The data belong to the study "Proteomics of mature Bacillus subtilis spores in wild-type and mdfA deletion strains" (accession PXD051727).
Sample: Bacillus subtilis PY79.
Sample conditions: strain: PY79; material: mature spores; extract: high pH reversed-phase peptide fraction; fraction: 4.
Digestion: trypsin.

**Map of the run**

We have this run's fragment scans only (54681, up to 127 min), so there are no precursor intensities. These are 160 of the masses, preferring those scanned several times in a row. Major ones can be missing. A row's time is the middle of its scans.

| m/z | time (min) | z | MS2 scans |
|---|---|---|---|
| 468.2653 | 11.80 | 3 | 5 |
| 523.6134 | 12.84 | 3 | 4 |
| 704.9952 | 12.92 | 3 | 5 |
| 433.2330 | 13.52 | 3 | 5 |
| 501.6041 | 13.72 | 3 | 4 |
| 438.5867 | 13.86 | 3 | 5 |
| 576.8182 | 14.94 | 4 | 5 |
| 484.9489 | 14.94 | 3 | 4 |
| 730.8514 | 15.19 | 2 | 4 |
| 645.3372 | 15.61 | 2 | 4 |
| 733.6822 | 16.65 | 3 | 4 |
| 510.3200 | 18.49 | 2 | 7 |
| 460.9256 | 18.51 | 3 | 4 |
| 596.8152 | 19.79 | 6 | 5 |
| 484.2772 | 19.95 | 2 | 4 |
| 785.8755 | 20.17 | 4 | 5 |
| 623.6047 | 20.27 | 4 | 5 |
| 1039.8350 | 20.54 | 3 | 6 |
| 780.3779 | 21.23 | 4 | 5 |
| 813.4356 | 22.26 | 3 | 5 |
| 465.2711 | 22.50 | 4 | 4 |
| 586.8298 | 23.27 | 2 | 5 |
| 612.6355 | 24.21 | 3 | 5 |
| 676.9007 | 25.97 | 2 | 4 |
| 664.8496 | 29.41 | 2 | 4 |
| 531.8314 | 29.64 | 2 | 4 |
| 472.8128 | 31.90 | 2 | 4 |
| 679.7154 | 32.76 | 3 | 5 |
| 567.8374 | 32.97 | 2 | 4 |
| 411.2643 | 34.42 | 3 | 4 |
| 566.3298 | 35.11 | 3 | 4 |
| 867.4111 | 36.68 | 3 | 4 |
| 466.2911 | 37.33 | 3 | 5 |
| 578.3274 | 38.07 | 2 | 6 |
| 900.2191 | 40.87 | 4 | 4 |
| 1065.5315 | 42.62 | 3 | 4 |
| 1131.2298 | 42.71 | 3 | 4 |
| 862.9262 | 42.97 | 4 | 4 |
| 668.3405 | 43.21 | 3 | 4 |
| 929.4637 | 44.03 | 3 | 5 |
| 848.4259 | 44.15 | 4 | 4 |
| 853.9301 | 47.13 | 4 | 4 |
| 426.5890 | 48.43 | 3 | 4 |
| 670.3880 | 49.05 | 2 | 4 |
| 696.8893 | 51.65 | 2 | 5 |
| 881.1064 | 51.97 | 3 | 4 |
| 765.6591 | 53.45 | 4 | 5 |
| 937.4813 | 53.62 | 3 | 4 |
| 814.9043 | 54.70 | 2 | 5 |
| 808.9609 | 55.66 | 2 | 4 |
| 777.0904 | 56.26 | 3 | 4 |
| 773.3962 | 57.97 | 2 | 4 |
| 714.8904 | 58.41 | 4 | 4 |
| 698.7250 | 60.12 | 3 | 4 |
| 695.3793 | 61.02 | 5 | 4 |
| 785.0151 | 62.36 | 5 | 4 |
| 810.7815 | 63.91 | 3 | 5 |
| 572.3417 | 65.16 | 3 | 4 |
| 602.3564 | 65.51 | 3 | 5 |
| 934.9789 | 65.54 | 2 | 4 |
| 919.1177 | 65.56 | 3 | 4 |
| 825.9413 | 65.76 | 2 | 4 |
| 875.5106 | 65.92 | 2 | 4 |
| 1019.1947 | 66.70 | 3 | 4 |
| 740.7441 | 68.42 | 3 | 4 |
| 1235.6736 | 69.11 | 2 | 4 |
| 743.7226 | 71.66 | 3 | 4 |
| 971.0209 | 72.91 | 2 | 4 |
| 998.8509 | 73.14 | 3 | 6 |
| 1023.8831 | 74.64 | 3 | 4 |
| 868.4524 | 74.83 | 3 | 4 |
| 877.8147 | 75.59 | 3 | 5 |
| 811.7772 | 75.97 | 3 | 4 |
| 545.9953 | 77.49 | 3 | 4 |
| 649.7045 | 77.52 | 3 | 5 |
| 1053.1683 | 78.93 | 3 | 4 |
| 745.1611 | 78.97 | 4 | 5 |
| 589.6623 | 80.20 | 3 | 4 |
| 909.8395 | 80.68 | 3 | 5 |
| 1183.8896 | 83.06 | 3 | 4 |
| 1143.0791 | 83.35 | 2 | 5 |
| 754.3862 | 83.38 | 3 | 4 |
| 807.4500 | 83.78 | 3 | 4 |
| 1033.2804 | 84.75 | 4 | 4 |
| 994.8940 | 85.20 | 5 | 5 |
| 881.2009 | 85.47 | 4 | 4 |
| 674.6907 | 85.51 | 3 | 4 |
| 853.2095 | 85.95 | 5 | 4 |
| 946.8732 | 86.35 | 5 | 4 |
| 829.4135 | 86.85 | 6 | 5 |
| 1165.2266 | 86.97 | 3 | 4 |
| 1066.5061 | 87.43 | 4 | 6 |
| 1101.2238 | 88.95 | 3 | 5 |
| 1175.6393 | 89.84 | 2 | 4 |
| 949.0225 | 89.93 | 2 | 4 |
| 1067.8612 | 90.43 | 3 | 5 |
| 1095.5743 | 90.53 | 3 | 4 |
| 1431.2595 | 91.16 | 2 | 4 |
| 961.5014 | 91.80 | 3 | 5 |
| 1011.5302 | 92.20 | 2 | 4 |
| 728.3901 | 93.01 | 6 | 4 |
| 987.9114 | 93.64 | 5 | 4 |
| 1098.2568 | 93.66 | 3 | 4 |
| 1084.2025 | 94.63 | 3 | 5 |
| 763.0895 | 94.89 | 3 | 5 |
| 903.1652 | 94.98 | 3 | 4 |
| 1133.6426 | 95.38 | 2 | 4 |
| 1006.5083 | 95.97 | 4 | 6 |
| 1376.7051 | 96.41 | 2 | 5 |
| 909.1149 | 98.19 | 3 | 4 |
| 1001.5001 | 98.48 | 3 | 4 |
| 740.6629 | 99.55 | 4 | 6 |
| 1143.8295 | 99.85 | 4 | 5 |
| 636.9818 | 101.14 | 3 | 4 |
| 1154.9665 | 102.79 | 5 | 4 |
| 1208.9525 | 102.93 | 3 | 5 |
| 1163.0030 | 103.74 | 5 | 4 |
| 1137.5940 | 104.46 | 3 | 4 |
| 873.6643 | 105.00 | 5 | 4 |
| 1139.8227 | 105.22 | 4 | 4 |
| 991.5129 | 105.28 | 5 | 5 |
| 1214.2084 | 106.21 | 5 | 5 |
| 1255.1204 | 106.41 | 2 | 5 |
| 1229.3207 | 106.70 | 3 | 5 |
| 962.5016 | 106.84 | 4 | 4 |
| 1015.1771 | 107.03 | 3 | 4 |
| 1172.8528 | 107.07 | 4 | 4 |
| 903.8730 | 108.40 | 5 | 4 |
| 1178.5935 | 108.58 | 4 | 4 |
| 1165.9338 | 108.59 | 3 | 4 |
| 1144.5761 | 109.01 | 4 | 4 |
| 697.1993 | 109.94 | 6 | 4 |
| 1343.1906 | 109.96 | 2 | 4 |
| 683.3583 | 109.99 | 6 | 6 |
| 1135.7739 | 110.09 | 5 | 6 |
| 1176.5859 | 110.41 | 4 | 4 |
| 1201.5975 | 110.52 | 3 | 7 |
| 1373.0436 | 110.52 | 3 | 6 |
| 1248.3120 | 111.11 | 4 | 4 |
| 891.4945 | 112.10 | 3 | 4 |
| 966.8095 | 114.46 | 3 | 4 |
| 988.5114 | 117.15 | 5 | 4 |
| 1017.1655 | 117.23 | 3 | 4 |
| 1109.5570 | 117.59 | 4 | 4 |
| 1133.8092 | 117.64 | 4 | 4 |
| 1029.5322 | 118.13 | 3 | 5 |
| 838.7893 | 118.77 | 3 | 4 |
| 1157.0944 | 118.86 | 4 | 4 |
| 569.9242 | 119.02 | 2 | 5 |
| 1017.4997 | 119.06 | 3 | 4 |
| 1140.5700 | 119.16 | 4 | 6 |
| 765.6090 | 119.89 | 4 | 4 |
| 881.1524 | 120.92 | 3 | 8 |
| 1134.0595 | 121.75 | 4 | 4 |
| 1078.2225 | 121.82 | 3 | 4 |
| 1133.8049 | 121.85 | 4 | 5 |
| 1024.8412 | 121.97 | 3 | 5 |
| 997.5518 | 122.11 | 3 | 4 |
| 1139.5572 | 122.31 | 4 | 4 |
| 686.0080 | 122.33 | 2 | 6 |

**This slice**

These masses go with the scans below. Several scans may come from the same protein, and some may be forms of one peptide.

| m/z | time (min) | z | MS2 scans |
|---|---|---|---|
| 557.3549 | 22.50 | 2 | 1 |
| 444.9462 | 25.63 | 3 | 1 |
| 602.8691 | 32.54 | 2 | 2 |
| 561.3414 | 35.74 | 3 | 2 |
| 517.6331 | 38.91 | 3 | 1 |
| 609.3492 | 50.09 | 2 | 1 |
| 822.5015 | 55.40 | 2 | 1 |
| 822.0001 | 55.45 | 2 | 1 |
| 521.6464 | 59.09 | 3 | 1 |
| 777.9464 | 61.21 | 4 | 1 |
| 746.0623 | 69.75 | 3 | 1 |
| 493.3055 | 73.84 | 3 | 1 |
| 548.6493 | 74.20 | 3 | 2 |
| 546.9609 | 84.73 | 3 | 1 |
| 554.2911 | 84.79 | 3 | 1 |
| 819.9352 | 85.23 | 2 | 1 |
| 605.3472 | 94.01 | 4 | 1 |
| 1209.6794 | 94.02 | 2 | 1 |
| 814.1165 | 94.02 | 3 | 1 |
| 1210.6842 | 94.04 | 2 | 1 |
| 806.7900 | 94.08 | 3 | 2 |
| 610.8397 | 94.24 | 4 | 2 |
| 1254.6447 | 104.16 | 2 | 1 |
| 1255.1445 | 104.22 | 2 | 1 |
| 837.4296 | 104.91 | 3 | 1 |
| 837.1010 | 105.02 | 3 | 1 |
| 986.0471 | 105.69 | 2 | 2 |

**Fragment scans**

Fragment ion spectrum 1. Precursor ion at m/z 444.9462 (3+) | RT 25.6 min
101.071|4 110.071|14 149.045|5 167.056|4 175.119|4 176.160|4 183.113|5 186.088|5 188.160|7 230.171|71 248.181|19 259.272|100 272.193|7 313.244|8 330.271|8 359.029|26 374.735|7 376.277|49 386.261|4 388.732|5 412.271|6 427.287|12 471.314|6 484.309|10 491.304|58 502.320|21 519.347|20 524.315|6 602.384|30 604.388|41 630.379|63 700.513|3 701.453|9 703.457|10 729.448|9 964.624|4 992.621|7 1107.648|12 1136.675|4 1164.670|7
Peptide: K(+229.16)SGQVLDK(+229.16) [75%] or (+229.16)-KSGQVLDK(+229.16) [15%]
The peaks do not settle the modification site.
Protein: Large ribosomal subunit protein uL24 (rplX, P0CI78)
Fragment matches for the first candidate:
ion	m/z
immonium Q	101.071
int. GQ	186.088
whole tag	230.171
a(1)	330.271
y(1)	376.277
b(2)-18	427.287
b(3)-18	484.309
y(2)	491.304
b(3)	502.320
a(4)	602.384
y(3)	604.388
b(4)	630.379
a(5)	701.453
y(4)	703.457
b(5)	729.448

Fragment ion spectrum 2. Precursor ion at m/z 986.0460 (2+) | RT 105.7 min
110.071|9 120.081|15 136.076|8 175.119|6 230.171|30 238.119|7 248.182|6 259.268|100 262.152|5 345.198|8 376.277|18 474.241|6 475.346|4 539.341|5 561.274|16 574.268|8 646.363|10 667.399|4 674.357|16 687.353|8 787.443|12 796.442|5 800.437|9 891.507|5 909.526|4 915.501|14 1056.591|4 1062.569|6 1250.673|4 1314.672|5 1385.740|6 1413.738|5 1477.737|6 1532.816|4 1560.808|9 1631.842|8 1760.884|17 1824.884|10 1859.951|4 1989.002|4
Peptide: (+229.16)-DESIIQFIEQYK(+229.16) [99%]
Protein: Glutamate--tRNA ligase (gltX, P22250)
Fragment matches:
ion	m/z
immonium F	120.081
immonium Y	136.076
whole tag	230.171
b(1)	345.198
y(1)	376.277
b(2)	474.241
y(2)	539.341
b(3)	561.274
a(4)	646.363
y(3)	667.399
b(4)	674.357
b(5)	787.443
y(4)	796.442
y(5)	909.526
b(6)	915.501
y(6)	1056.591
b(7)	1062.569

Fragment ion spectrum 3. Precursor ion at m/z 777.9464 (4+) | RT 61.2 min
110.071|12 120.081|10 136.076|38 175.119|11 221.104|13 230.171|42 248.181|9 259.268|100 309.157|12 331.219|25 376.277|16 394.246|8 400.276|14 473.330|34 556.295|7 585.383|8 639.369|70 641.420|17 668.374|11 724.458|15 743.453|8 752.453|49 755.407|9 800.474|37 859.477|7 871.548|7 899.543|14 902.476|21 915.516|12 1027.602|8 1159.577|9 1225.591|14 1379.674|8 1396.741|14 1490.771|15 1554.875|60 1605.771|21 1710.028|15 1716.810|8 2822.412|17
Peptide: (+229.16)-LIETGGVQEQNPEELK(+229.16)TAAPAPK(+229.16) via the M+1 peak [85%]
Protein: Lipoamide acyltransferase component of branched-chain alpha-keto acid dehydrogenase complex (bfmBB, P37942)
Fragment matches:
ion	m/z
whole tag	230.171
y(1)	376.277
y(2)	473.330
b(3)	585.383
y(4)	641.420
b(5)	743.453
b(6)	800.474
a(7)	871.548
b(7)	899.543
b(8)	1027.602
y(12)	1710.028

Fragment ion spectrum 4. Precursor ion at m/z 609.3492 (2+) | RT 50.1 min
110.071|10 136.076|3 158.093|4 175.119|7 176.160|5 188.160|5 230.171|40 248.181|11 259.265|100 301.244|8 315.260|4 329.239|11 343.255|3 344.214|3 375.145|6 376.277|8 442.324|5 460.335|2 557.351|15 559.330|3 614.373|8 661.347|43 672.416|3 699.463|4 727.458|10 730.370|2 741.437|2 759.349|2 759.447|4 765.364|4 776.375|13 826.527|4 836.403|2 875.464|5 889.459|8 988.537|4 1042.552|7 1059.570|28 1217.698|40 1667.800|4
Peptide: (+229.16)-VLDGLVC(+57.02)GR [99%]
Protein: Lipoamide acyltransferase component of branched-chain alpha-keto acid dehydrogenase complex (bfmBB, P37942)
Fragment matches:
ion	m/z
y(1)-17	158.093
y(1)	175.119
whole tag	230.171
a(1)	301.244
b(1)	329.239
y(3)-17	375.145
b(2)	442.324
b(3)	557.351
b(4)	614.373
y(6)	661.347
a(5)	699.463
b(5)	727.458
y(7)-17	759.349
y(7)	776.375
b(6)	826.527
y(8)	889.459
precursor	1217.698

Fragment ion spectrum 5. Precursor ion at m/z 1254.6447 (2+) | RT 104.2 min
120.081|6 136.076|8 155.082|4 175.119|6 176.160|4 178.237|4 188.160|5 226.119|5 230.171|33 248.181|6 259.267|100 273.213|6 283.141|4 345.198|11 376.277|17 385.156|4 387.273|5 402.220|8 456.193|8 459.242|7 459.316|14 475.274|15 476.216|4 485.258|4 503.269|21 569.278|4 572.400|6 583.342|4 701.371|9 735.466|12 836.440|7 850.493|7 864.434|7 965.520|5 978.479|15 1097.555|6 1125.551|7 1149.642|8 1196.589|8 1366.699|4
Peptide: (+229.16)-DGTPTYNFAVAIDDYLM(+15.99)K(+229.16) [99%]
Protein: Glutamate--tRNA ligase (gltX, P22250)
Fragment matches:
ion	m/z
immonium F	120.081
immonium Y	136.076
whole tag	230.171
b(1)	345.198
y(1)	376.277
b(2)	402.220
y(2)-64	459.316
a(3)	475.274
int. PTYN	476.216
b(3)-18	485.258
b(3)	503.269
y(3)-64	572.400
b(5)	701.371
y(4)-64	735.466
a(6)	836.440
y(5)-64	850.493
b(6)	864.434
y(6)-64	965.520
b(7)	978.479
a(8)	1097.555
b(8)	1125.551
y(8)-64	1149.642
b(9)	1196.589
b(11)	1366.699

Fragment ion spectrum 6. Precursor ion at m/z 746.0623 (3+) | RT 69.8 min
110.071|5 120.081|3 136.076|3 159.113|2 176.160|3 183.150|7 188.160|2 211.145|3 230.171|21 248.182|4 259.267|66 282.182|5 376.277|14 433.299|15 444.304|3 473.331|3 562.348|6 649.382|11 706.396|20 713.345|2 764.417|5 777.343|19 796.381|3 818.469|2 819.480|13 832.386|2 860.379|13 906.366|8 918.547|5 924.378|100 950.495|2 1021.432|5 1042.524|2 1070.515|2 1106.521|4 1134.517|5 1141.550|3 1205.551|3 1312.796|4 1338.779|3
Peptide: (+229.16)-NM(+15.99)DGNM(+15.99)PLALVIGSEGK(+229.16) [99%]
Protein: Putative TrmH family tRNA/rRNA methyltransferase YacO (yacO, Q06753)
Fragment matches:
ion	m/z
int. PL-28	183.150
int. PL	211.145
whole tag	230.171
int. PLA	282.182
y(1)	376.277
y(2)	433.299
y(5)	706.396
b(5)-64	713.345
b(5)	777.343
y(6)	819.480
b(6)-64	860.379
b(6)-18	906.366
y(7)	918.547
b(6)	924.378
b(7)	1021.432
b(8)-64	1070.515
a(8)	1106.521
b(8)	1134.517
b(9)-64	1141.550
b(9)	1205.551

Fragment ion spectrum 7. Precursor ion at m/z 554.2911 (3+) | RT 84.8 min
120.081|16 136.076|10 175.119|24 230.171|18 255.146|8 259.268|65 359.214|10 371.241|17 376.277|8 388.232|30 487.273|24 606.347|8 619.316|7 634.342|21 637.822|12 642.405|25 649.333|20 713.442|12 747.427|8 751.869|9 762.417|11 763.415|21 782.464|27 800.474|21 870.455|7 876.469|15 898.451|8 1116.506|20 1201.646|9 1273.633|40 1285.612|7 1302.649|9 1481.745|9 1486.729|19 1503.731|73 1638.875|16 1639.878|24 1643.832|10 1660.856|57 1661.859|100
Peptide: (+229.16)-EQFIEIFDVNR plus a sodium ion in place of a proton (+21.982 Da), site not determined [90%]
Protein: Glutamate--tRNA ligase (gltX, P22250)
Fragment matches:
ion	m/z
immonium F	120.081
y(1)	175.119
whole tag	230.171
b(1)	359.214
y(3)	388.232
b(2)	487.273
a(3)	606.347
b(3)	634.342
b(4)	747.427
y(6)	763.415
a(5)	870.455
b(5)	898.451
b(8)	1273.633
y(10)-17	1285.612
y(10)	1302.649
precursor	1660.856
precursor isotope	1661.859

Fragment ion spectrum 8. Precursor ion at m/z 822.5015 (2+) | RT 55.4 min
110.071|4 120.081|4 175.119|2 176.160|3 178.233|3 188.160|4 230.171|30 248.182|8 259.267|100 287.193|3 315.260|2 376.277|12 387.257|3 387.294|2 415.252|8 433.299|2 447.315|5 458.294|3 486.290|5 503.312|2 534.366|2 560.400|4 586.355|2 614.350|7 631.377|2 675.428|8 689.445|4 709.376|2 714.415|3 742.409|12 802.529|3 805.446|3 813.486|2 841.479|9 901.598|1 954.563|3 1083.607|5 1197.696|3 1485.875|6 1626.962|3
Peptide: (+229.16)-GQAQQVIELAK(+229.16) via the M+1 peak [99%]
Protein: Putative TrmH family tRNA/rRNA methyltransferase YacO (yacO, Q06753)
Fragment matches:
ion	m/z
whole tag	230.171
b(1)	287.193
y(1)	376.277
a(2)	387.257
b(2)	415.252
y(2)	447.315
a(3)	458.294
b(3)	486.290
y(3)	560.400
a(4)	586.355
b(4)	614.350
y(4)	689.445
a(5)	714.415
b(5)	742.409
y(5)	802.529
precursor-17^2+	813.486
b(6)	841.479
y(6)	901.598
b(7)	954.563
b(8)	1083.607

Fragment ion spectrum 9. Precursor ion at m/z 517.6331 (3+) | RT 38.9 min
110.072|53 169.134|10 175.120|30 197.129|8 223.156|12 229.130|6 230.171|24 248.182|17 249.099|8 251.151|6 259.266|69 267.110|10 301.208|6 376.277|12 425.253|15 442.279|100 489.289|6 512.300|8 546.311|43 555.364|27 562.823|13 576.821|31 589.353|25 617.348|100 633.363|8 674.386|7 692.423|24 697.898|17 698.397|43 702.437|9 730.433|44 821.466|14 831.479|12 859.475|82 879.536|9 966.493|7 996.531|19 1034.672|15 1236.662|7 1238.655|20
Peptide: (+229.16)-ASTGAIEHIPVAR [99%]
Protein: Putative TrmH family tRNA/rRNA methyltransferase YacO (yacO, Q06753)
Fragment matches:
ion	m/z
immonium H	110.072
int. PV-28	169.134
y(1)	175.120
int. PV	197.129
int. HI-28	223.156
y(2)-17	229.130
whole tag	230.171
int. EH-18	249.099
int. HI	251.151
int. EH	267.110
b(1)	301.208
y(4)-17	425.253
y(4)	442.279
b(3)	489.289
b(4)	546.311
y(5)	555.364
a(5)	589.353
b(5)	617.348
y(6)	692.423
a(6)	702.437
b(6)	730.433
y(7)	821.466
a(7)	831.479
b(7)	859.475
b(8)	996.531

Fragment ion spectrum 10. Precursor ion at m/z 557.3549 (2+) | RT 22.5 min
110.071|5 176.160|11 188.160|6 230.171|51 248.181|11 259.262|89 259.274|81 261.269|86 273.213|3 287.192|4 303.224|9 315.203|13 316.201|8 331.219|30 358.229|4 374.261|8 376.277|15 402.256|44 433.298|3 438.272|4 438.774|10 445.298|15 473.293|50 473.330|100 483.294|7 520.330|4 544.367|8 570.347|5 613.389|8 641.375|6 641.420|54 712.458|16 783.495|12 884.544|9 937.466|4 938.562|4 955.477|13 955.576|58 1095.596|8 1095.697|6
Peptide: (+229.16)-TAAPAPK(+229.16) [99%]
Protein: Lipoamide acyltransferase component of branched-chain alpha-keto acid dehydrogenase complex (bfmBB, P37942)
Fragment matches:
ion	m/z
whole tag	230.171
a(1)	303.224
b(1)	331.219
a(2)	374.261
y(1)	376.277
b(2)	402.256
a(3)	445.298
b(3)	473.293
y(2)	473.330
y(3)	544.367
b(4)	570.347
y(4)	641.420
y(5)	712.458
y(6)	783.495

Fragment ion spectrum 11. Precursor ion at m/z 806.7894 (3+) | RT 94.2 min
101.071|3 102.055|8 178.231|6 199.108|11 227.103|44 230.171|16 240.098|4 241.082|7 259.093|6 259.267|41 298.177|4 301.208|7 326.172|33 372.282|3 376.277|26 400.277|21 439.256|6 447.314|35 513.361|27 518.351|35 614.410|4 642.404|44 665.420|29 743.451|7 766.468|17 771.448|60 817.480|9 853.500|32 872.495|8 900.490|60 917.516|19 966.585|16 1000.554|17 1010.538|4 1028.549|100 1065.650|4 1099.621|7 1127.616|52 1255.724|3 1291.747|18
Peptide: (+229.16)-AVLEEEQVPEVLSTFAAK(+229.16) [99%]
Protein: Glutamate--tRNA ligase (gltX, P22250)
Fragment matches:
ion	m/z
immonium Q	101.071
immonium E	102.055
int. PE-28	199.108
int. PE	227.103
whole tag	230.171
int. EE-18	241.082
int. EE	259.093
b(1)	301.208
int. VPE	326.172
a(2)	372.282
y(1)	376.277
b(2)	400.277
int. PEVL	439.256
y(2)	447.314
b(3)	513.361
y(3)	518.351
a(4)	614.410
b(4)	642.404
y(4)	665.420
a(5)	743.451
y(5)	766.468
b(5)	771.448
y(6)	853.500
a(6)	872.495
b(6)	900.490
y(7)	966.585
a(7)	1000.554
b(7)-18	1010.538
b(7)	1028.549
y(8)	1065.650
a(8)	1099.621
b(8)	1127.616
y(10)	1291.747

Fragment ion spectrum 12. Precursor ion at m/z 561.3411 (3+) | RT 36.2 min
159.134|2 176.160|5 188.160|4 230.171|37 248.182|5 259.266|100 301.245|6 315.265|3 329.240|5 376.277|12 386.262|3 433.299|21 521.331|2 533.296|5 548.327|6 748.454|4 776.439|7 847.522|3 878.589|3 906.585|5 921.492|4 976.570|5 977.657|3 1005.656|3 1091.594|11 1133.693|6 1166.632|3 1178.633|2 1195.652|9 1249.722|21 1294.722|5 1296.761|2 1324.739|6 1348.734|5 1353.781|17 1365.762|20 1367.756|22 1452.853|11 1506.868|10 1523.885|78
Peptide: (+229.16)-VGYK(+229.16)VEDGK(+229.16) [99%]
Protein: Large ribosomal subunit protein uL24 (rplX, P0CI78)
Fragment matches:
ion	m/z
whole tag	230.171
a(1)	301.245
b(1)	329.240
y(1)	376.277
b(2)	386.262
y(2)	433.299
a(3)	521.331
y(3)	548.327
y(5)	776.439
a(4)	878.589
b(4)	906.585
a(5)	977.657
b(5)	1005.656
y(6)	1133.693
b(7)	1249.722
y(7)	1296.761
y(8)	1353.781

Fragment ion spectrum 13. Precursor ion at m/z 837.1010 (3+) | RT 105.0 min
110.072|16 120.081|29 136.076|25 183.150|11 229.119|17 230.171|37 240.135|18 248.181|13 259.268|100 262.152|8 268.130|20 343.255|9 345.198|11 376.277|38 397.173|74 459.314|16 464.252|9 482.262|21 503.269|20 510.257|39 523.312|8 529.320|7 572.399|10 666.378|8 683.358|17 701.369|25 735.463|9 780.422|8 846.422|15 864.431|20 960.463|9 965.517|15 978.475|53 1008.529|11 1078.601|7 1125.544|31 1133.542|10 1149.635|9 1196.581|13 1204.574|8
Peptide: (+229.16)-DGTPTYNFAVAIDDYLM(+15.99)K(+229.16) via the M+1 peak [99%]
Protein: Glutamate--tRNA ligase (gltX, P22250)
Fragment matches:
ion	m/z
immonium F	120.081
immonium Y	136.076
whole tag	230.171
b(1)	345.198
y(1)	376.277
y(2)-64	459.314
b(3)	503.269
y(2)	523.312
y(3)-64	572.399
b(5)-18	683.358
b(5)	701.369
y(4)-64	735.463
b(6)-18	846.422
b(6)	864.431
b(7)-18	960.463
y(6)-64	965.517
b(7)	978.475
y(7)-64	1078.601
b(8)	1125.544
y(8)-64	1149.635
b(9)	1196.581

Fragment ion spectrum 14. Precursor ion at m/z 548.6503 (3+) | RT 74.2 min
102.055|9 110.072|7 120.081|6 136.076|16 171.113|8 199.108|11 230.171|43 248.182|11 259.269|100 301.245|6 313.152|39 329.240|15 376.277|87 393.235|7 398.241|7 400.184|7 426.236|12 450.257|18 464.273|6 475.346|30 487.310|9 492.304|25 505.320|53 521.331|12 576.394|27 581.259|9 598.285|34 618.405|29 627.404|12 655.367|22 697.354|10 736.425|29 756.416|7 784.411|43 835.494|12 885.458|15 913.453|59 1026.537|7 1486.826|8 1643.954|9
Peptide: (+229.16)-VYYEELLEK(+229.16) [99%]
Protein: Glutamate--tRNA ligase (gltX, P22250)
Fragment matches:
ion	m/z
immonium E	102.055
immonium Y	136.076
whole tag	230.171
a(1)	301.245
b(1)	329.240
y(1)	376.277
y(2)-18	487.310
b(2)	492.304
y(2)	505.320
y(3)	618.405
b(3)	655.367
a(4)	756.416
b(4)	784.411
a(5)	885.458
b(5)	913.453
b(6)	1026.537

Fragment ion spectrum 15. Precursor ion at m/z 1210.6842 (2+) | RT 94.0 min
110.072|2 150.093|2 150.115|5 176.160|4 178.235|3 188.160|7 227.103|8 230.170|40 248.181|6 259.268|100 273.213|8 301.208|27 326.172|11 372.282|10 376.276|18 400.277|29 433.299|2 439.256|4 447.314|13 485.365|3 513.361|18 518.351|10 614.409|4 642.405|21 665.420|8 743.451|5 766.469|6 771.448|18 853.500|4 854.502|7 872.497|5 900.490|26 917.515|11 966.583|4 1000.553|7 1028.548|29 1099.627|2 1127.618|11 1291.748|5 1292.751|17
Peptide: (+229.16)-AVLEEEQVPEVLSTFAAK(+229.16) via the M+2 peak [99%]
Protein: Glutamate--tRNA ligase (gltX, P22250)
Fragment matches:
ion	m/z
int. PE	227.103
whole tag	230.170
a(1)	273.213
b(1)	301.208
int. VPE	326.172
a(2)	372.282
y(1)	376.276
b(2)	400.277
int. PEVL	439.256
y(2)	447.314
a(3)	485.365
b(3)	513.361
y(3)	518.351
a(4)	614.409
b(4)	642.405
y(4)	665.420
a(5)	743.451
y(5)	766.469
b(5)	771.448
y(6)	853.500
y(6) isotope	854.502
a(6)	872.497
b(6)	900.490
y(7)	966.583
a(7)	1000.553
b(7)	1028.548
a(8)	1099.627
b(8)	1127.618
y(10)	1291.748
y(10) isotope	1292.751

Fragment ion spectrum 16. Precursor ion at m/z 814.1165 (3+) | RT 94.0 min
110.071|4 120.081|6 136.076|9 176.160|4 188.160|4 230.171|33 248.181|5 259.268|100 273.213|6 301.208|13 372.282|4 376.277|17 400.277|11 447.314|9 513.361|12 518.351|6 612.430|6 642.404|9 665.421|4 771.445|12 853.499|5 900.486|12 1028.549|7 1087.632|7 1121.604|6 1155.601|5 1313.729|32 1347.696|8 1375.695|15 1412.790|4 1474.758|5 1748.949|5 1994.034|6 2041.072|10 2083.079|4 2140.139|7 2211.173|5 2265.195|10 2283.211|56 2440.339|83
Compared with scan 11, the neutral mass is about 21.98 Da heavier. Shared peaks include scan 11's b(5), b(6), b(7), y(1), y(2), y(3), y(4) and y(6). Moved by the same mass: that scan's y(10) to 1313.729.
Peptide: (+229.16)-AVLEEEQVPEVLSTFAAK(+229.16) and a sodium ion in place of a proton (+21.982 Da), position not fixed by the fragments [90%]
Protein: Glutamate--tRNA ligase (gltX, P22250)
Fragment matches:
ion	m/z
immonium F	120.081
whole tag	230.171
a(1)	273.213
b(1)	301.208
a(2)	372.282
y(1)	376.277
b(2)	400.277
y(2)	447.314
b(3)	513.361
y(3)	518.351
b(4)	642.404
y(4)	665.421
b(5)	771.445
y(6)	853.499
b(6)	900.486
b(7)	1028.549
y(10)	1313.729
a(10)	1347.696
b(10)	1375.695
y(11)	1412.790
b(11)	1474.758
b(16)	1994.034
y(16)	2041.072
y(17)	2140.139
precursor	2440.339

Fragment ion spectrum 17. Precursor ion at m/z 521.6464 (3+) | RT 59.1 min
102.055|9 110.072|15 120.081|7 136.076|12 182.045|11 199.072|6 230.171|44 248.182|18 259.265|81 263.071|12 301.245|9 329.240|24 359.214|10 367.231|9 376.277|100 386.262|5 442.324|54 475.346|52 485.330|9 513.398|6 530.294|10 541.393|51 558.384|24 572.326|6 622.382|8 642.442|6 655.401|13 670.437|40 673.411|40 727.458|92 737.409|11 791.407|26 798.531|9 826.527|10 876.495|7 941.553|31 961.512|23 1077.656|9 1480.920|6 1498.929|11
Peptide: (+229.16)-VLVEGVN(+0.98)M(+15.99)VK(+229.16) [99%]
Protein: Large ribosomal subunit protein uL24 (rplX, P0CI78)
Fragment matches:
ion	m/z
immonium E	102.055
whole tag	230.171
int. N(+0.98)M(+15.99)	263.071
a(1)	301.245
b(1)	329.240
y(1)	376.277
b(2)	442.324
y(2)	475.346
a(3)	513.398
b(3)	541.393
y(3)-64	558.384
y(3)	622.382
a(4)	642.442
b(4)	670.437
y(4)-64	673.411
b(5)	727.458
y(4)	737.409
a(6)	798.531
b(6)	826.527
b(7)	941.553

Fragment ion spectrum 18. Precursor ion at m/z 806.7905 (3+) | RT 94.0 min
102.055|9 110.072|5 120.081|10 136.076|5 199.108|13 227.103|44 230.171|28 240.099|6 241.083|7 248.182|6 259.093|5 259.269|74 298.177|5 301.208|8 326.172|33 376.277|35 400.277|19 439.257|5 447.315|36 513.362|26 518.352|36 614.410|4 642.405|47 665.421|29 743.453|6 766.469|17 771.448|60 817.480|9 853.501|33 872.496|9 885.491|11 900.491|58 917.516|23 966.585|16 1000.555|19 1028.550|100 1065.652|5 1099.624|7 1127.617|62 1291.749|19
Same precursor as scan 11 and at about the same time. The peaks in common include scan 11's y(2), y(3), y(4), y(5), y(6), y(7), y(8) and y(10).
Peptide: (+229.16)-AVLEEEQVPEVLSTFAAK(+229.16) [99%]
Protein: Glutamate--tRNA ligase (gltX, P22250)
Fragment matches:
ion	m/z
immonium E	102.055
immonium F	120.081
int. PE-28	199.108
int. PE	227.103
whole tag	230.171
int. EE-18	241.083
int. EE	259.093
b(1)	301.208
int. VPE	326.172
y(1)	376.277
b(2)	400.277
int. PEVL	439.257
y(2)	447.315
b(3)	513.362
y(3)	518.352
a(4)	614.410
b(4)	642.405
y(4)	665.421
a(5)	743.453
y(5)	766.469
b(5)	771.448
y(6)	853.501
a(6)	872.496
b(6)	900.491
y(7)	966.585
a(7)	1000.555
b(7)	1028.550
y(8)	1065.652
a(8)	1099.624
b(8)	1127.617
y(10)	1291.749

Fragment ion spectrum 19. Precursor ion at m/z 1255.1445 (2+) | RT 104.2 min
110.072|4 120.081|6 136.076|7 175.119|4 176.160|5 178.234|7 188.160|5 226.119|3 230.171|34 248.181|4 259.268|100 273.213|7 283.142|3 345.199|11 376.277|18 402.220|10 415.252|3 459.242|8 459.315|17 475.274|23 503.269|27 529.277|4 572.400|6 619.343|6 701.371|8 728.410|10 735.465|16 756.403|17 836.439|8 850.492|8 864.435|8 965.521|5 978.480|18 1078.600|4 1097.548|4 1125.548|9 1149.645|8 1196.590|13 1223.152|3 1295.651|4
Peptide: (+229.16)-DGTPTYNFAVAIDDYLM(+15.99)K(+229.16) via the M+1 peak [99%]
Protein: Glutamate--tRNA ligase (gltX, P22250)
Fragment matches:
ion	m/z
immonium F	120.081
immonium Y	136.076
whole tag	230.171
b(1)	345.199
y(1)	376.277
b(2)	402.220
y(2)-64	459.315
a(3)	475.274
b(3)	503.269
y(3)-64	572.400
b(5)	701.371
y(4)-64	735.465
a(6)	836.439
y(5)-64	850.492
b(6)	864.435
y(6)-64	965.521
b(7)	978.480
y(7)-64	1078.600
a(8)	1097.548
b(8)	1125.548
y(8)-64	1149.645
b(9)	1196.590
b(10)	1295.651

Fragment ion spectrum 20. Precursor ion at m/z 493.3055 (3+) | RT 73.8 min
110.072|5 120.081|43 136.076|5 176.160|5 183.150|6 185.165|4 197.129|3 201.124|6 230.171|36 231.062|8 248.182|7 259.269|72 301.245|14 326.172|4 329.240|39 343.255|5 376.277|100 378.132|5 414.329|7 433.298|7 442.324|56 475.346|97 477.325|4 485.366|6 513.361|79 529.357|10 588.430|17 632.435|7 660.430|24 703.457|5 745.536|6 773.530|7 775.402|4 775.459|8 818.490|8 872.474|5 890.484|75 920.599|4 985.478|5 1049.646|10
Peptide: (+229.16)-VIAFN(+0.98)DIVK(+229.16) [99%]
Protein: Glutamate--tRNA ligase (gltX, P22250)
Fragment matches:
ion	m/z
immonium F	120.081
whole tag	230.171
int. N(+0.98)D	231.062
a(1)	301.245
b(1)	329.240
y(1)	376.277
int. FN(+0.98)D	378.132
a(2)	414.329
b(2)	442.324
y(2)	475.346
a(3)	485.366
b(3)	513.361
y(3)	588.430
a(4)	632.435
b(4)	660.430
y(4)	703.457
b(5)	775.459
y(5)	818.490
b(6)-18	872.474
b(6)	890.484

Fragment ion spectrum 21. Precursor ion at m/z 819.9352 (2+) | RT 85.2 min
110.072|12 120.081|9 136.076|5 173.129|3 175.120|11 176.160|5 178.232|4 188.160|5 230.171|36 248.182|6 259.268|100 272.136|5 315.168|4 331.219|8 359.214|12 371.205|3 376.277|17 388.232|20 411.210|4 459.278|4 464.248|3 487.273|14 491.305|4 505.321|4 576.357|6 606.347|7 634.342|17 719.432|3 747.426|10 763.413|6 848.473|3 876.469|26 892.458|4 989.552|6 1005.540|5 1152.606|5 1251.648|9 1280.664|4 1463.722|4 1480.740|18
Against scan 7, this peptide measures about 22.00 Da lighter. Shared peaks include scan 7's b(1), b(2), b(3), b(4), y(1), y(3) and y(6). Moved by the same mass: that scan's b(5) to 876.469, b(8) to 1251.648, y(10) to 1280.664.
Peptide: (+229.16)-EQFIEIFDVNR [99%]
Protein: Glutamate--tRNA ligase (gltX, P22250)
Fragment matches:
ion	m/z
immonium F	120.081
y(1)	175.120
whole tag	230.171
y(2)-17	272.136
a(1)	331.219
b(1)	359.214
y(3)-17	371.205
y(3)	388.232
a(2)	459.278
b(2)	487.273
a(3)	606.347
b(3)	634.342
a(4)	719.432
b(4)	747.426
y(6)	763.413
a(5)	848.473
b(5)	876.469
y(7)	892.458
b(6)	989.552
y(8)	1005.540
y(9)	1152.606
b(8)	1251.648
y(10)	1280.664

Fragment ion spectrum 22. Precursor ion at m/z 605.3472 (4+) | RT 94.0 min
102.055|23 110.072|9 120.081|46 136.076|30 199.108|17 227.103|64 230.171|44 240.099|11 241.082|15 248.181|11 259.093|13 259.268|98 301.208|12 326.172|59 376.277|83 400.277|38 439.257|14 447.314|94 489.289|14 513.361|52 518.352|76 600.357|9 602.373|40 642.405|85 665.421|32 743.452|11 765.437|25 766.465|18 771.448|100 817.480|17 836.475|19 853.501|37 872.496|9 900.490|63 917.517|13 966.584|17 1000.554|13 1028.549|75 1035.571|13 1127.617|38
Same neutral mass as scan 18, at another charge and at about the same time. The peaks in common include that scan's b(8), y(1), y(2), y(3), y(4), y(5), y(6) and y(7).
Peptide: (+229.16)-AVLEEEQVPEVLSTFAAK(+229.16) [90%]
Protein: Glutamate--tRNA ligase (gltX, P22250)
Fragment matches:
ion	m/z
immonium E	102.055
immonium F	120.081
int. PE-28	199.108
int. PE	227.103
whole tag	230.171
int. EE-18	241.082
int. EE	259.093
b(1)	301.208
int. VPE	326.172
y(1)	376.277
b(2)	400.277
int. PEVL	439.257
y(2)	447.314
b(3)	513.361
y(3)	518.352
b(4)	642.405
y(4)	665.421
a(5)	743.452
y(5)	766.465
b(5)	771.448
y(6)-17	836.475
y(6)	853.501
a(6)	872.496
b(6)	900.490
y(7)	966.584
a(7)	1000.554
b(7)	1028.549
b(8)	1127.617

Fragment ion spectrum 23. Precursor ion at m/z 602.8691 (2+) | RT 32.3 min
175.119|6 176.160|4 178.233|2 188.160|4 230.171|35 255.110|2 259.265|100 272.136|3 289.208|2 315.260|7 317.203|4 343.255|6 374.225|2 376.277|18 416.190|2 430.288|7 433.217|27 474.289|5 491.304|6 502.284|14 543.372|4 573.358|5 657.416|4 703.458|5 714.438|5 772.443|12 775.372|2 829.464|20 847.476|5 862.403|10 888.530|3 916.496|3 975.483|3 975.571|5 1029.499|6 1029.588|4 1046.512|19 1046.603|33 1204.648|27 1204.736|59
Peptide: (+229.16)-SGQVLDK(+229.16) [95%]
Protein: Large ribosomal subunit protein uL24 (rplX, P0CI78)
Fragment matches:
ion	m/z
whole tag	230.171
a(1)	289.208
b(1)	317.203
b(2)	374.225
y(1)	376.277
a(3)	474.289
y(2)	491.304
b(3)	502.284
y(4)	703.458
b(5)	714.438
b(6)	829.464
y(6)	888.530
precursor	1204.736
Likely also present: (+229.16)-ISLNDGSNR/2 at m/z 602.83, with y(1) 175.119, b(2) 430.288, y(4) 433.217, b(3) 543.372, b(4) 657.416, b(5) 772.443, y(7) 775.372, y(8) 862.403, b(7) 916.496

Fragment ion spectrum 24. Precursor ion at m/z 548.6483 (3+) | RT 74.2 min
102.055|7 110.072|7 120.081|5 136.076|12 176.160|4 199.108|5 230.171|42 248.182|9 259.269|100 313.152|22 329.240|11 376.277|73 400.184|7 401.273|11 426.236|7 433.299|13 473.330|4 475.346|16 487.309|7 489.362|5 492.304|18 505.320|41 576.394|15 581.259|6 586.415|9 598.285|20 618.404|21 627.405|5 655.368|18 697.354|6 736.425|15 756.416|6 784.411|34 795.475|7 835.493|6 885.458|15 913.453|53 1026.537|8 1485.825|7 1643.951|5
The same precursor as scan 14 and at about the same time. Shared peaks include scan 14's b(2), b(3), b(4), b(5), b(6), y(1), y(2) and y(3).
Peptide: (+229.16)-VYYEELLEK(+229.16) [99%]
Protein: Glutamate--tRNA ligase (gltX, P22250)
Fragment matches:
ion	m/z
immonium E	102.055
immonium Y	136.076
whole tag	230.171
b(1)	329.240
y(1)	376.277
y(2)-18	487.309
b(2)	492.304
y(2)	505.320
y(3)	618.404
b(3)	655.368
a(4)	756.416
b(4)	784.411
a(5)	885.458
b(5)	913.453
b(6)	1026.537

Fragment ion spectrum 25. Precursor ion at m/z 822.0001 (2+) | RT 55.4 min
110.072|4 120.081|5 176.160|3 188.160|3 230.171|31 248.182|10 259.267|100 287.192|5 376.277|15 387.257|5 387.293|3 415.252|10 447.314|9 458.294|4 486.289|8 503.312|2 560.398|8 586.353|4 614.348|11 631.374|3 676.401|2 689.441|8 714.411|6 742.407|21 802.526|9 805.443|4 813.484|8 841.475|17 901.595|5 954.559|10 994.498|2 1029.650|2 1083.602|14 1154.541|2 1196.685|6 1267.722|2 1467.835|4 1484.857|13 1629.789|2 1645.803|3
Peptide: (+229.16)-GQAQQVIELAK(+229.16) [99%]
Protein: Putative TrmH family tRNA/rRNA methyltransferase YacO (yacO, Q06753)
Fragment matches:
ion	m/z
whole tag	230.171
b(1)	287.192
y(1)	376.277
a(2)	387.257
b(2)	415.252
y(2)	447.314
a(3)	458.294
b(3)	486.289
y(3)	560.398
a(4)	586.353
b(4)	614.348
y(4)	689.441
a(5)	714.411
b(5)	742.407
y(5)	802.526
precursor-17^2+	813.484
b(6)	841.475
y(6)	901.595
b(7)	954.559
y(7)	1029.650
b(8)	1083.602
b(9)	1196.685
b(10)	1267.722

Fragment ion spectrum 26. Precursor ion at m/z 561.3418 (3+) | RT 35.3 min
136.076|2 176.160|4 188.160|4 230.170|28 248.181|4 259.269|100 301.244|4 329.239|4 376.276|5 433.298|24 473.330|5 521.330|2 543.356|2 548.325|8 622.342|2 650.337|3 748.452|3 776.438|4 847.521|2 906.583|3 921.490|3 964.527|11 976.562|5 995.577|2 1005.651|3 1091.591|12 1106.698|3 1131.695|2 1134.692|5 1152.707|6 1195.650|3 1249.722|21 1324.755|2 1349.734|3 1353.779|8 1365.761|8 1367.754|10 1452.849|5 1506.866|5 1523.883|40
The same precursor as scan 12. Recurring here: scan 12's b(4), b(5), b(7), y(1), y(2), y(3), y(5) and y(8).
Peptide: (+229.16)-VGYK(+229.16)VEDGK(+229.16) [99%]
Protein: Large ribosomal subunit protein uL24 (rplX, P0CI78)
Fragment matches:
ion	m/z
immonium Y	136.076
whole tag	230.170
a(1)	301.244
b(1)	329.239
y(1)	376.276
y(2)	433.298
a(3)	521.330
y(3)	548.325
y(5)	776.438
b(4)	906.583
b(5)	1005.651
a(6)	1106.698
b(6)	1134.692
b(7)	1249.722
y(8)	1353.779

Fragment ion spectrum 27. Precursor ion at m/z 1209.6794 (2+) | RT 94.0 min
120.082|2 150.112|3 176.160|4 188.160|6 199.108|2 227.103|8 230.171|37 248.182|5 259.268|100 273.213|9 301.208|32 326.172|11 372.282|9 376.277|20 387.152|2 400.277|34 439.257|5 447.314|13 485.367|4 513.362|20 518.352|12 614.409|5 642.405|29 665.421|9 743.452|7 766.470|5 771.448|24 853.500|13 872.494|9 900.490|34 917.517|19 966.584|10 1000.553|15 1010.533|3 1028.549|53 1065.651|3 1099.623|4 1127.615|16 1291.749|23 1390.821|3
The same neutral mass as scan 11, at another charge and at about the same time. Shared peaks include scan 11's y(2), y(3), y(4), y(5), y(6), y(7), y(8) and y(10).
Peptide: (+229.16)-AVLEEEQVPEVLSTFAAK(+229.16) [99%]
Protein: Glutamate--tRNA ligase (gltX, P22250)
Fragment matches:
ion	m/z
immonium F	120.082
int. PE-28	199.108
int. PE	227.103
whole tag	230.171
a(1)	273.213
b(1)	301.208
int. VPE	326.172
a(2)	372.282
y(1)	376.277
int. EEQ	387.152
b(2)	400.277
int. PEVL	439.257
y(2)	447.314
a(3)	485.367
b(3)	513.362
y(3)	518.352
a(4)	614.409
b(4)	642.405
y(4)	665.421
a(5)	743.452
y(5)	766.470
b(5)	771.448
y(6)	853.500
a(6)	872.494
b(6)	900.490
y(7)	966.584
a(7)	1000.553
b(7)-18	1010.533
b(7)	1028.549
y(8)	1065.651
a(8)	1099.623
b(8)	1127.615
y(10)	1291.749
y(11)	1390.821

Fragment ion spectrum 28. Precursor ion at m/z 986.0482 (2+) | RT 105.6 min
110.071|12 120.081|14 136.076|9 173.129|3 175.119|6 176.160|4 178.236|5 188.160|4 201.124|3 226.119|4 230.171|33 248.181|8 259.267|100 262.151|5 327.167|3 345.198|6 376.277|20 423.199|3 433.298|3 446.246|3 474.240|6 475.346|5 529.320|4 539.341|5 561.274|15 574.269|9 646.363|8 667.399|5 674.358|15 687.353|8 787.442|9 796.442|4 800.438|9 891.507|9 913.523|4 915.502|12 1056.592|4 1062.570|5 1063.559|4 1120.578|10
Same precursor as scan 2 and at about the same time. Recurring here: that scan's b(5), b(6), b(7), y(1), y(2), y(3), y(4) and y(6).
Peptide: (+229.16)-DESIIQFIEQYK(+229.16) [99%]
Protein: Glutamate--tRNA ligase (gltX, P22250)
Fragment matches:
ion	m/z
immonium F	120.081
immonium Y	136.076
whole tag	230.171
b(1)	345.198
y(1)	376.277
a(2)	446.246
b(2)	474.240
y(2)	539.341
b(3)	561.274
a(4)	646.363
y(3)	667.399
b(4)	674.358
b(5)	787.442
y(4)	796.442
b(6)	915.502
y(6)	1056.592
b(7)	1062.570

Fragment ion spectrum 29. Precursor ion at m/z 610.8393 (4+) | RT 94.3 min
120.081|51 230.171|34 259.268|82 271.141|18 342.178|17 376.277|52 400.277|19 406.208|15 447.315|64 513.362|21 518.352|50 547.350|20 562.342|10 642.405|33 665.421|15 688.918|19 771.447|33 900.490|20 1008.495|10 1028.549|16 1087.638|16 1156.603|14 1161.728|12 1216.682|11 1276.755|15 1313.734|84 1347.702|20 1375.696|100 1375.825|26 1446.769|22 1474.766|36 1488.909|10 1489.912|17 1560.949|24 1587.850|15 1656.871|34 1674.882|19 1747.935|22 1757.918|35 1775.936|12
The same neutral mass as scan 16, at another charge and at about the same time. Recurring here: that scan's b(7), b(10), b(11), y(1), y(2), y(3), y(4) and y(10).
Peptide: (+229.16)-AVLEEEQVPEVLSTFAAK(+229.16) + a sodium ion in place of a proton (+21.982 Da) (site open) [90%]
Protein: Glutamate--tRNA ligase (gltX, P22250)
Fragment matches:
ion	m/z
immonium F	120.081
whole tag	230.171
y(1)	376.277
b(2)	400.277
y(2)	447.315
b(3)	513.362
y(3)	518.352
b(4)	642.405
y(4)	665.421
b(5)	771.447
b(6)	900.490
b(7)	1028.549
y(9)	1216.682
y(10)	1313.734
a(10)	1347.702
b(10)	1375.696
a(11)	1446.769
b(11)	1474.766
b(12)	1587.850
b(13)-18	1656.871
b(13)	1674.882
a(14)	1747.935
b(14)-18	1757.918
b(14)	1775.936

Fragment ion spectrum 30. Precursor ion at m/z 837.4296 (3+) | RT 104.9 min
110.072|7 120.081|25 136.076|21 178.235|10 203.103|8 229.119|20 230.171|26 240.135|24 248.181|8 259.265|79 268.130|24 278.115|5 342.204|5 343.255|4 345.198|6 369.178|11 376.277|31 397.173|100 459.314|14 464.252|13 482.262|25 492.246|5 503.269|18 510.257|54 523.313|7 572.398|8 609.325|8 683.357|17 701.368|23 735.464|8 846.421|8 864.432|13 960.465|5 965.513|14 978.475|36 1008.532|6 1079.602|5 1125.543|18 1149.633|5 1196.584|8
Peptide: (+229.16)-DGTPTYNFAVAIDDYLM(+15.99)K(+229.16) via the M+2 peak [99%]
Protein: Glutamate--tRNA ligase (gltX, P22250)
Fragment matches:
ion	m/z
immonium F	120.081
immonium Y	136.076
whole tag	230.171
b(1)	345.198
y(1)	376.277
y(2)-64	459.314
b(3)	503.269
y(2)	523.313
y(3)-64	572.398
b(5)-18	683.357
b(5)	701.368
y(4)-64	735.464
b(6)-18	846.421
b(6)	864.432
b(7)-18	960.465
y(6)-64	965.513
b(7)	978.475
b(8)	1125.543
y(8)-64	1149.633
b(9)	1196.584

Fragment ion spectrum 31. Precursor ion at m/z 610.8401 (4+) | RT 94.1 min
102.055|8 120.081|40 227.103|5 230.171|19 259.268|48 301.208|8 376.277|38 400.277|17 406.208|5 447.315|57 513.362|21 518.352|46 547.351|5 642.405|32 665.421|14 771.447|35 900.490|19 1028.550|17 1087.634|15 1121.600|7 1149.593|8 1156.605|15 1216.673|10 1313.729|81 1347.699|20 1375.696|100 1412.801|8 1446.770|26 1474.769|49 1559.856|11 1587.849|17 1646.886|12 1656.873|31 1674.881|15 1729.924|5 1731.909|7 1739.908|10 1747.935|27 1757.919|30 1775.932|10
Same precursor as scan 29 and at about the same time. Recurring here: scan 29's b(13), b(14), y(1), y(2), y(3), y(4), y(9) and y(10).
Peptide: (+229.16)-AVLEEEQVPEVLSTFAAK(+229.16), carrying a sodium ion in place of a proton (+21.982 Da) at an undetermined site [90%]
Protein: Glutamate--tRNA ligase (gltX, P22250)
Fragment matches:
ion	m/z
immonium E	102.055
immonium F	120.081
whole tag	230.171
b(1)	301.208
y(1)	376.277
b(2)	400.277
y(2)	447.315
b(3)	513.362
y(3)	518.352
b(4)	642.405
y(4)	665.421
b(5)	771.447
b(6)	900.490
b(7)	1028.550
y(9)	1216.673
y(10)	1313.729
a(10)	1347.699
b(10)	1375.696
y(11)	1412.801
a(11)	1446.770
b(11)	1474.769
a(12)	1559.856
b(12)	1587.849
a(13)	1646.886
b(13)-18	1656.873
b(13)	1674.881
a(14)	1747.935
b(14)-18	1757.919
b(14)	1775.932

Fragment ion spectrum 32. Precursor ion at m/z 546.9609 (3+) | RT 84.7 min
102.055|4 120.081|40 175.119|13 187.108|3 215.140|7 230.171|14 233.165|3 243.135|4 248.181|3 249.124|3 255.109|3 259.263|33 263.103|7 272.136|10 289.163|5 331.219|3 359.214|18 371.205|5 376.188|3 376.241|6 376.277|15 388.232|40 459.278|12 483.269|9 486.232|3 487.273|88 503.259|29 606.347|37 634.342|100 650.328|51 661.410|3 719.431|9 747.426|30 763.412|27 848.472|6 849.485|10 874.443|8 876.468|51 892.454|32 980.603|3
The same neutral mass as scan 21, in a different charge state and at about the same time. The peaks in common include that scan's b(2), b(3), b(4), b(5), y(1), y(3), y(6) and y(7).
Peptide: (+229.16)-EQFIEIFDVNR [99%]
Protein: Glutamate--tRNA ligase (gltX, P22250)
Fragment matches:
ion	m/z
immonium E	102.055
immonium F	120.081
y(1)	175.119
int. IE-28	215.140
whole tag	230.171
int. IE	243.135
int. FD	263.103
y(2)-17	272.136
y(2)	289.163
a(1)	331.219
b(1)	359.214
y(3)-17	371.205
int. IFD	376.188
y(3)	388.232
a(2)	459.278
y(4)-17	486.232
b(2)	487.273
y(4)	503.259
a(3)	606.347
b(3)	634.342
y(5)	650.328
a(4)	719.431
b(4)	747.426
y(6)	763.412
a(5)	848.472
y(7)-18	874.443
b(5)	876.468
y(7)	892.454

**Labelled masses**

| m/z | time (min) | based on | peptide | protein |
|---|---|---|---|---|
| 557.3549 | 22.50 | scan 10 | (+229.16)-TAAPAPK(+229.16) | bfmBB |
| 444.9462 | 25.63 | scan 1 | K(+229.16)SGQVLDK(+229.16) (site uncertain) | rplX |
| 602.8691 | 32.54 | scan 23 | (+229.16)-SGQVLDK(+229.16) | rplX |
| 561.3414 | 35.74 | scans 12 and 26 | (+229.16)-VGYK(+229.16)VEDGK(+229.16) | rplX |
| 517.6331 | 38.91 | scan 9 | (+229.16)-ASTGAIEHIPVAR | yacO |
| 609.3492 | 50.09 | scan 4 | (+229.16)-VLDGLVC(+57.02)GR | bfmBB |
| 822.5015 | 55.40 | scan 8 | (+229.16)-GQAQQVIELAK(+229.16) via the M+1 peak | yacO |
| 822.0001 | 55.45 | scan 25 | (+229.16)-GQAQQVIELAK(+229.16) | yacO |
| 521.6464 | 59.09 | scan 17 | (+229.16)-VLVEGVN(+0.98)M(+15.99)VK(+229.16) | rplX |
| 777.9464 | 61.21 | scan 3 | (+229.16)-LIETGGVQEQNPEELK(+229.16)TAAPAPK(+229.16) via the M+1 peak | bfmBB |
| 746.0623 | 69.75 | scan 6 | (+229.16)-NM(+15.99)DGNM(+15.99)PLALVIGSEGK(+229.16) | yacO |
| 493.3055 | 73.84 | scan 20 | (+229.16)-VIAFN(+0.98)DIVK(+229.16) | gltX |
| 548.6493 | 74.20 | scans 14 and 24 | (+229.16)-VYYEELLEK(+229.16) | gltX |
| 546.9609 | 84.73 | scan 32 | (+229.16)-EQFIEIFDVNR | gltX |
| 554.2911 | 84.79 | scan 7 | (+229.16)-EQFIEIFDVNR with a sodium ion in place of a proton (+21.982 Da); the site is not settled | gltX |
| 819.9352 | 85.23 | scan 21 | (+229.16)-EQFIEIFDVNR | gltX |
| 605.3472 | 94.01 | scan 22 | (+229.16)-AVLEEEQVPEVLSTFAAK(+229.16) | gltX |
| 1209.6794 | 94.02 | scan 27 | (+229.16)-AVLEEEQVPEVLSTFAAK(+229.16) | gltX |
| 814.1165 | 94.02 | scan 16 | (+229.16)-AVLEEEQVPEVLSTFAAK(+229.16) + a sodium ion in place of a proton (+21.982 Da) (site open) | gltX |
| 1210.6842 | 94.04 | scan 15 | (+229.16)-AVLEEEQVPEVLSTFAAK(+229.16) via the M+2 peak | gltX |
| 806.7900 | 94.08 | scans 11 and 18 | (+229.16)-AVLEEEQVPEVLSTFAAK(+229.16) | gltX |
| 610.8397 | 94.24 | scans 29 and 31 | (+229.16)-AVLEEEQVPEVLSTFAAK(+229.16) with a sodium ion in place of a proton (+21.982 Da) (unlocalised) | gltX |
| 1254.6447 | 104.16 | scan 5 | (+229.16)-DGTPTYNFAVAIDDYLM(+15.99)K(+229.16) | gltX |
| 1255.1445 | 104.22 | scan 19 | (+229.16)-DGTPTYNFAVAIDDYLM(+15.99)K(+229.16) via the M+1 peak | gltX |
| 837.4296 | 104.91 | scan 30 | (+229.16)-DGTPTYNFAVAIDDYLM(+15.99)K(+229.16) via the M+2 peak | gltX |
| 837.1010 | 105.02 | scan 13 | (+229.16)-DGTPTYNFAVAIDDYLM(+15.99)K(+229.16) via the M+1 peak | gltX |
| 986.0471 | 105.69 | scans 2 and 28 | (+229.16)-DESIIQFIEQYK(+229.16) | gltX |

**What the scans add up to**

- Scans 1, 12, 17, 23 and 26: 4 peptides of Large ribosomal subunit protein uL24 (rplX, P0CI78). These scans cover residues 33-42, 81-89 and 96-103 of its 103 residues.
- Scans 2, 5, 7, 11, 13, 14, 15, 16, 18, 19, 20, 21, 22, 24, 27, 28, 29, 30, 31 and 32: 6 peptides of Glutamate--tRNA ligase (gltX, P22250). These scans cover residues 94-102, 164-172, 191-208, 257-268, 298-308 and 400-417 of its 483 residues.
- Scans 3, 4 and 10: 3 peptides of Lipoamide acyltransferase component of branched-chain alpha-keto acid dehydrogenase complex (bfmBB, P37942). These scans cover residues 152-174 and 397-405 of its 424 residues.
- Scans 6, 8, 9 and 25: 3 peptides of Putative TrmH family tRNA/rRNA methyltransferase YacO (yacO, Q06753). These scans cover residues 36-46, 143-155 and 186-202 of its 249 residues.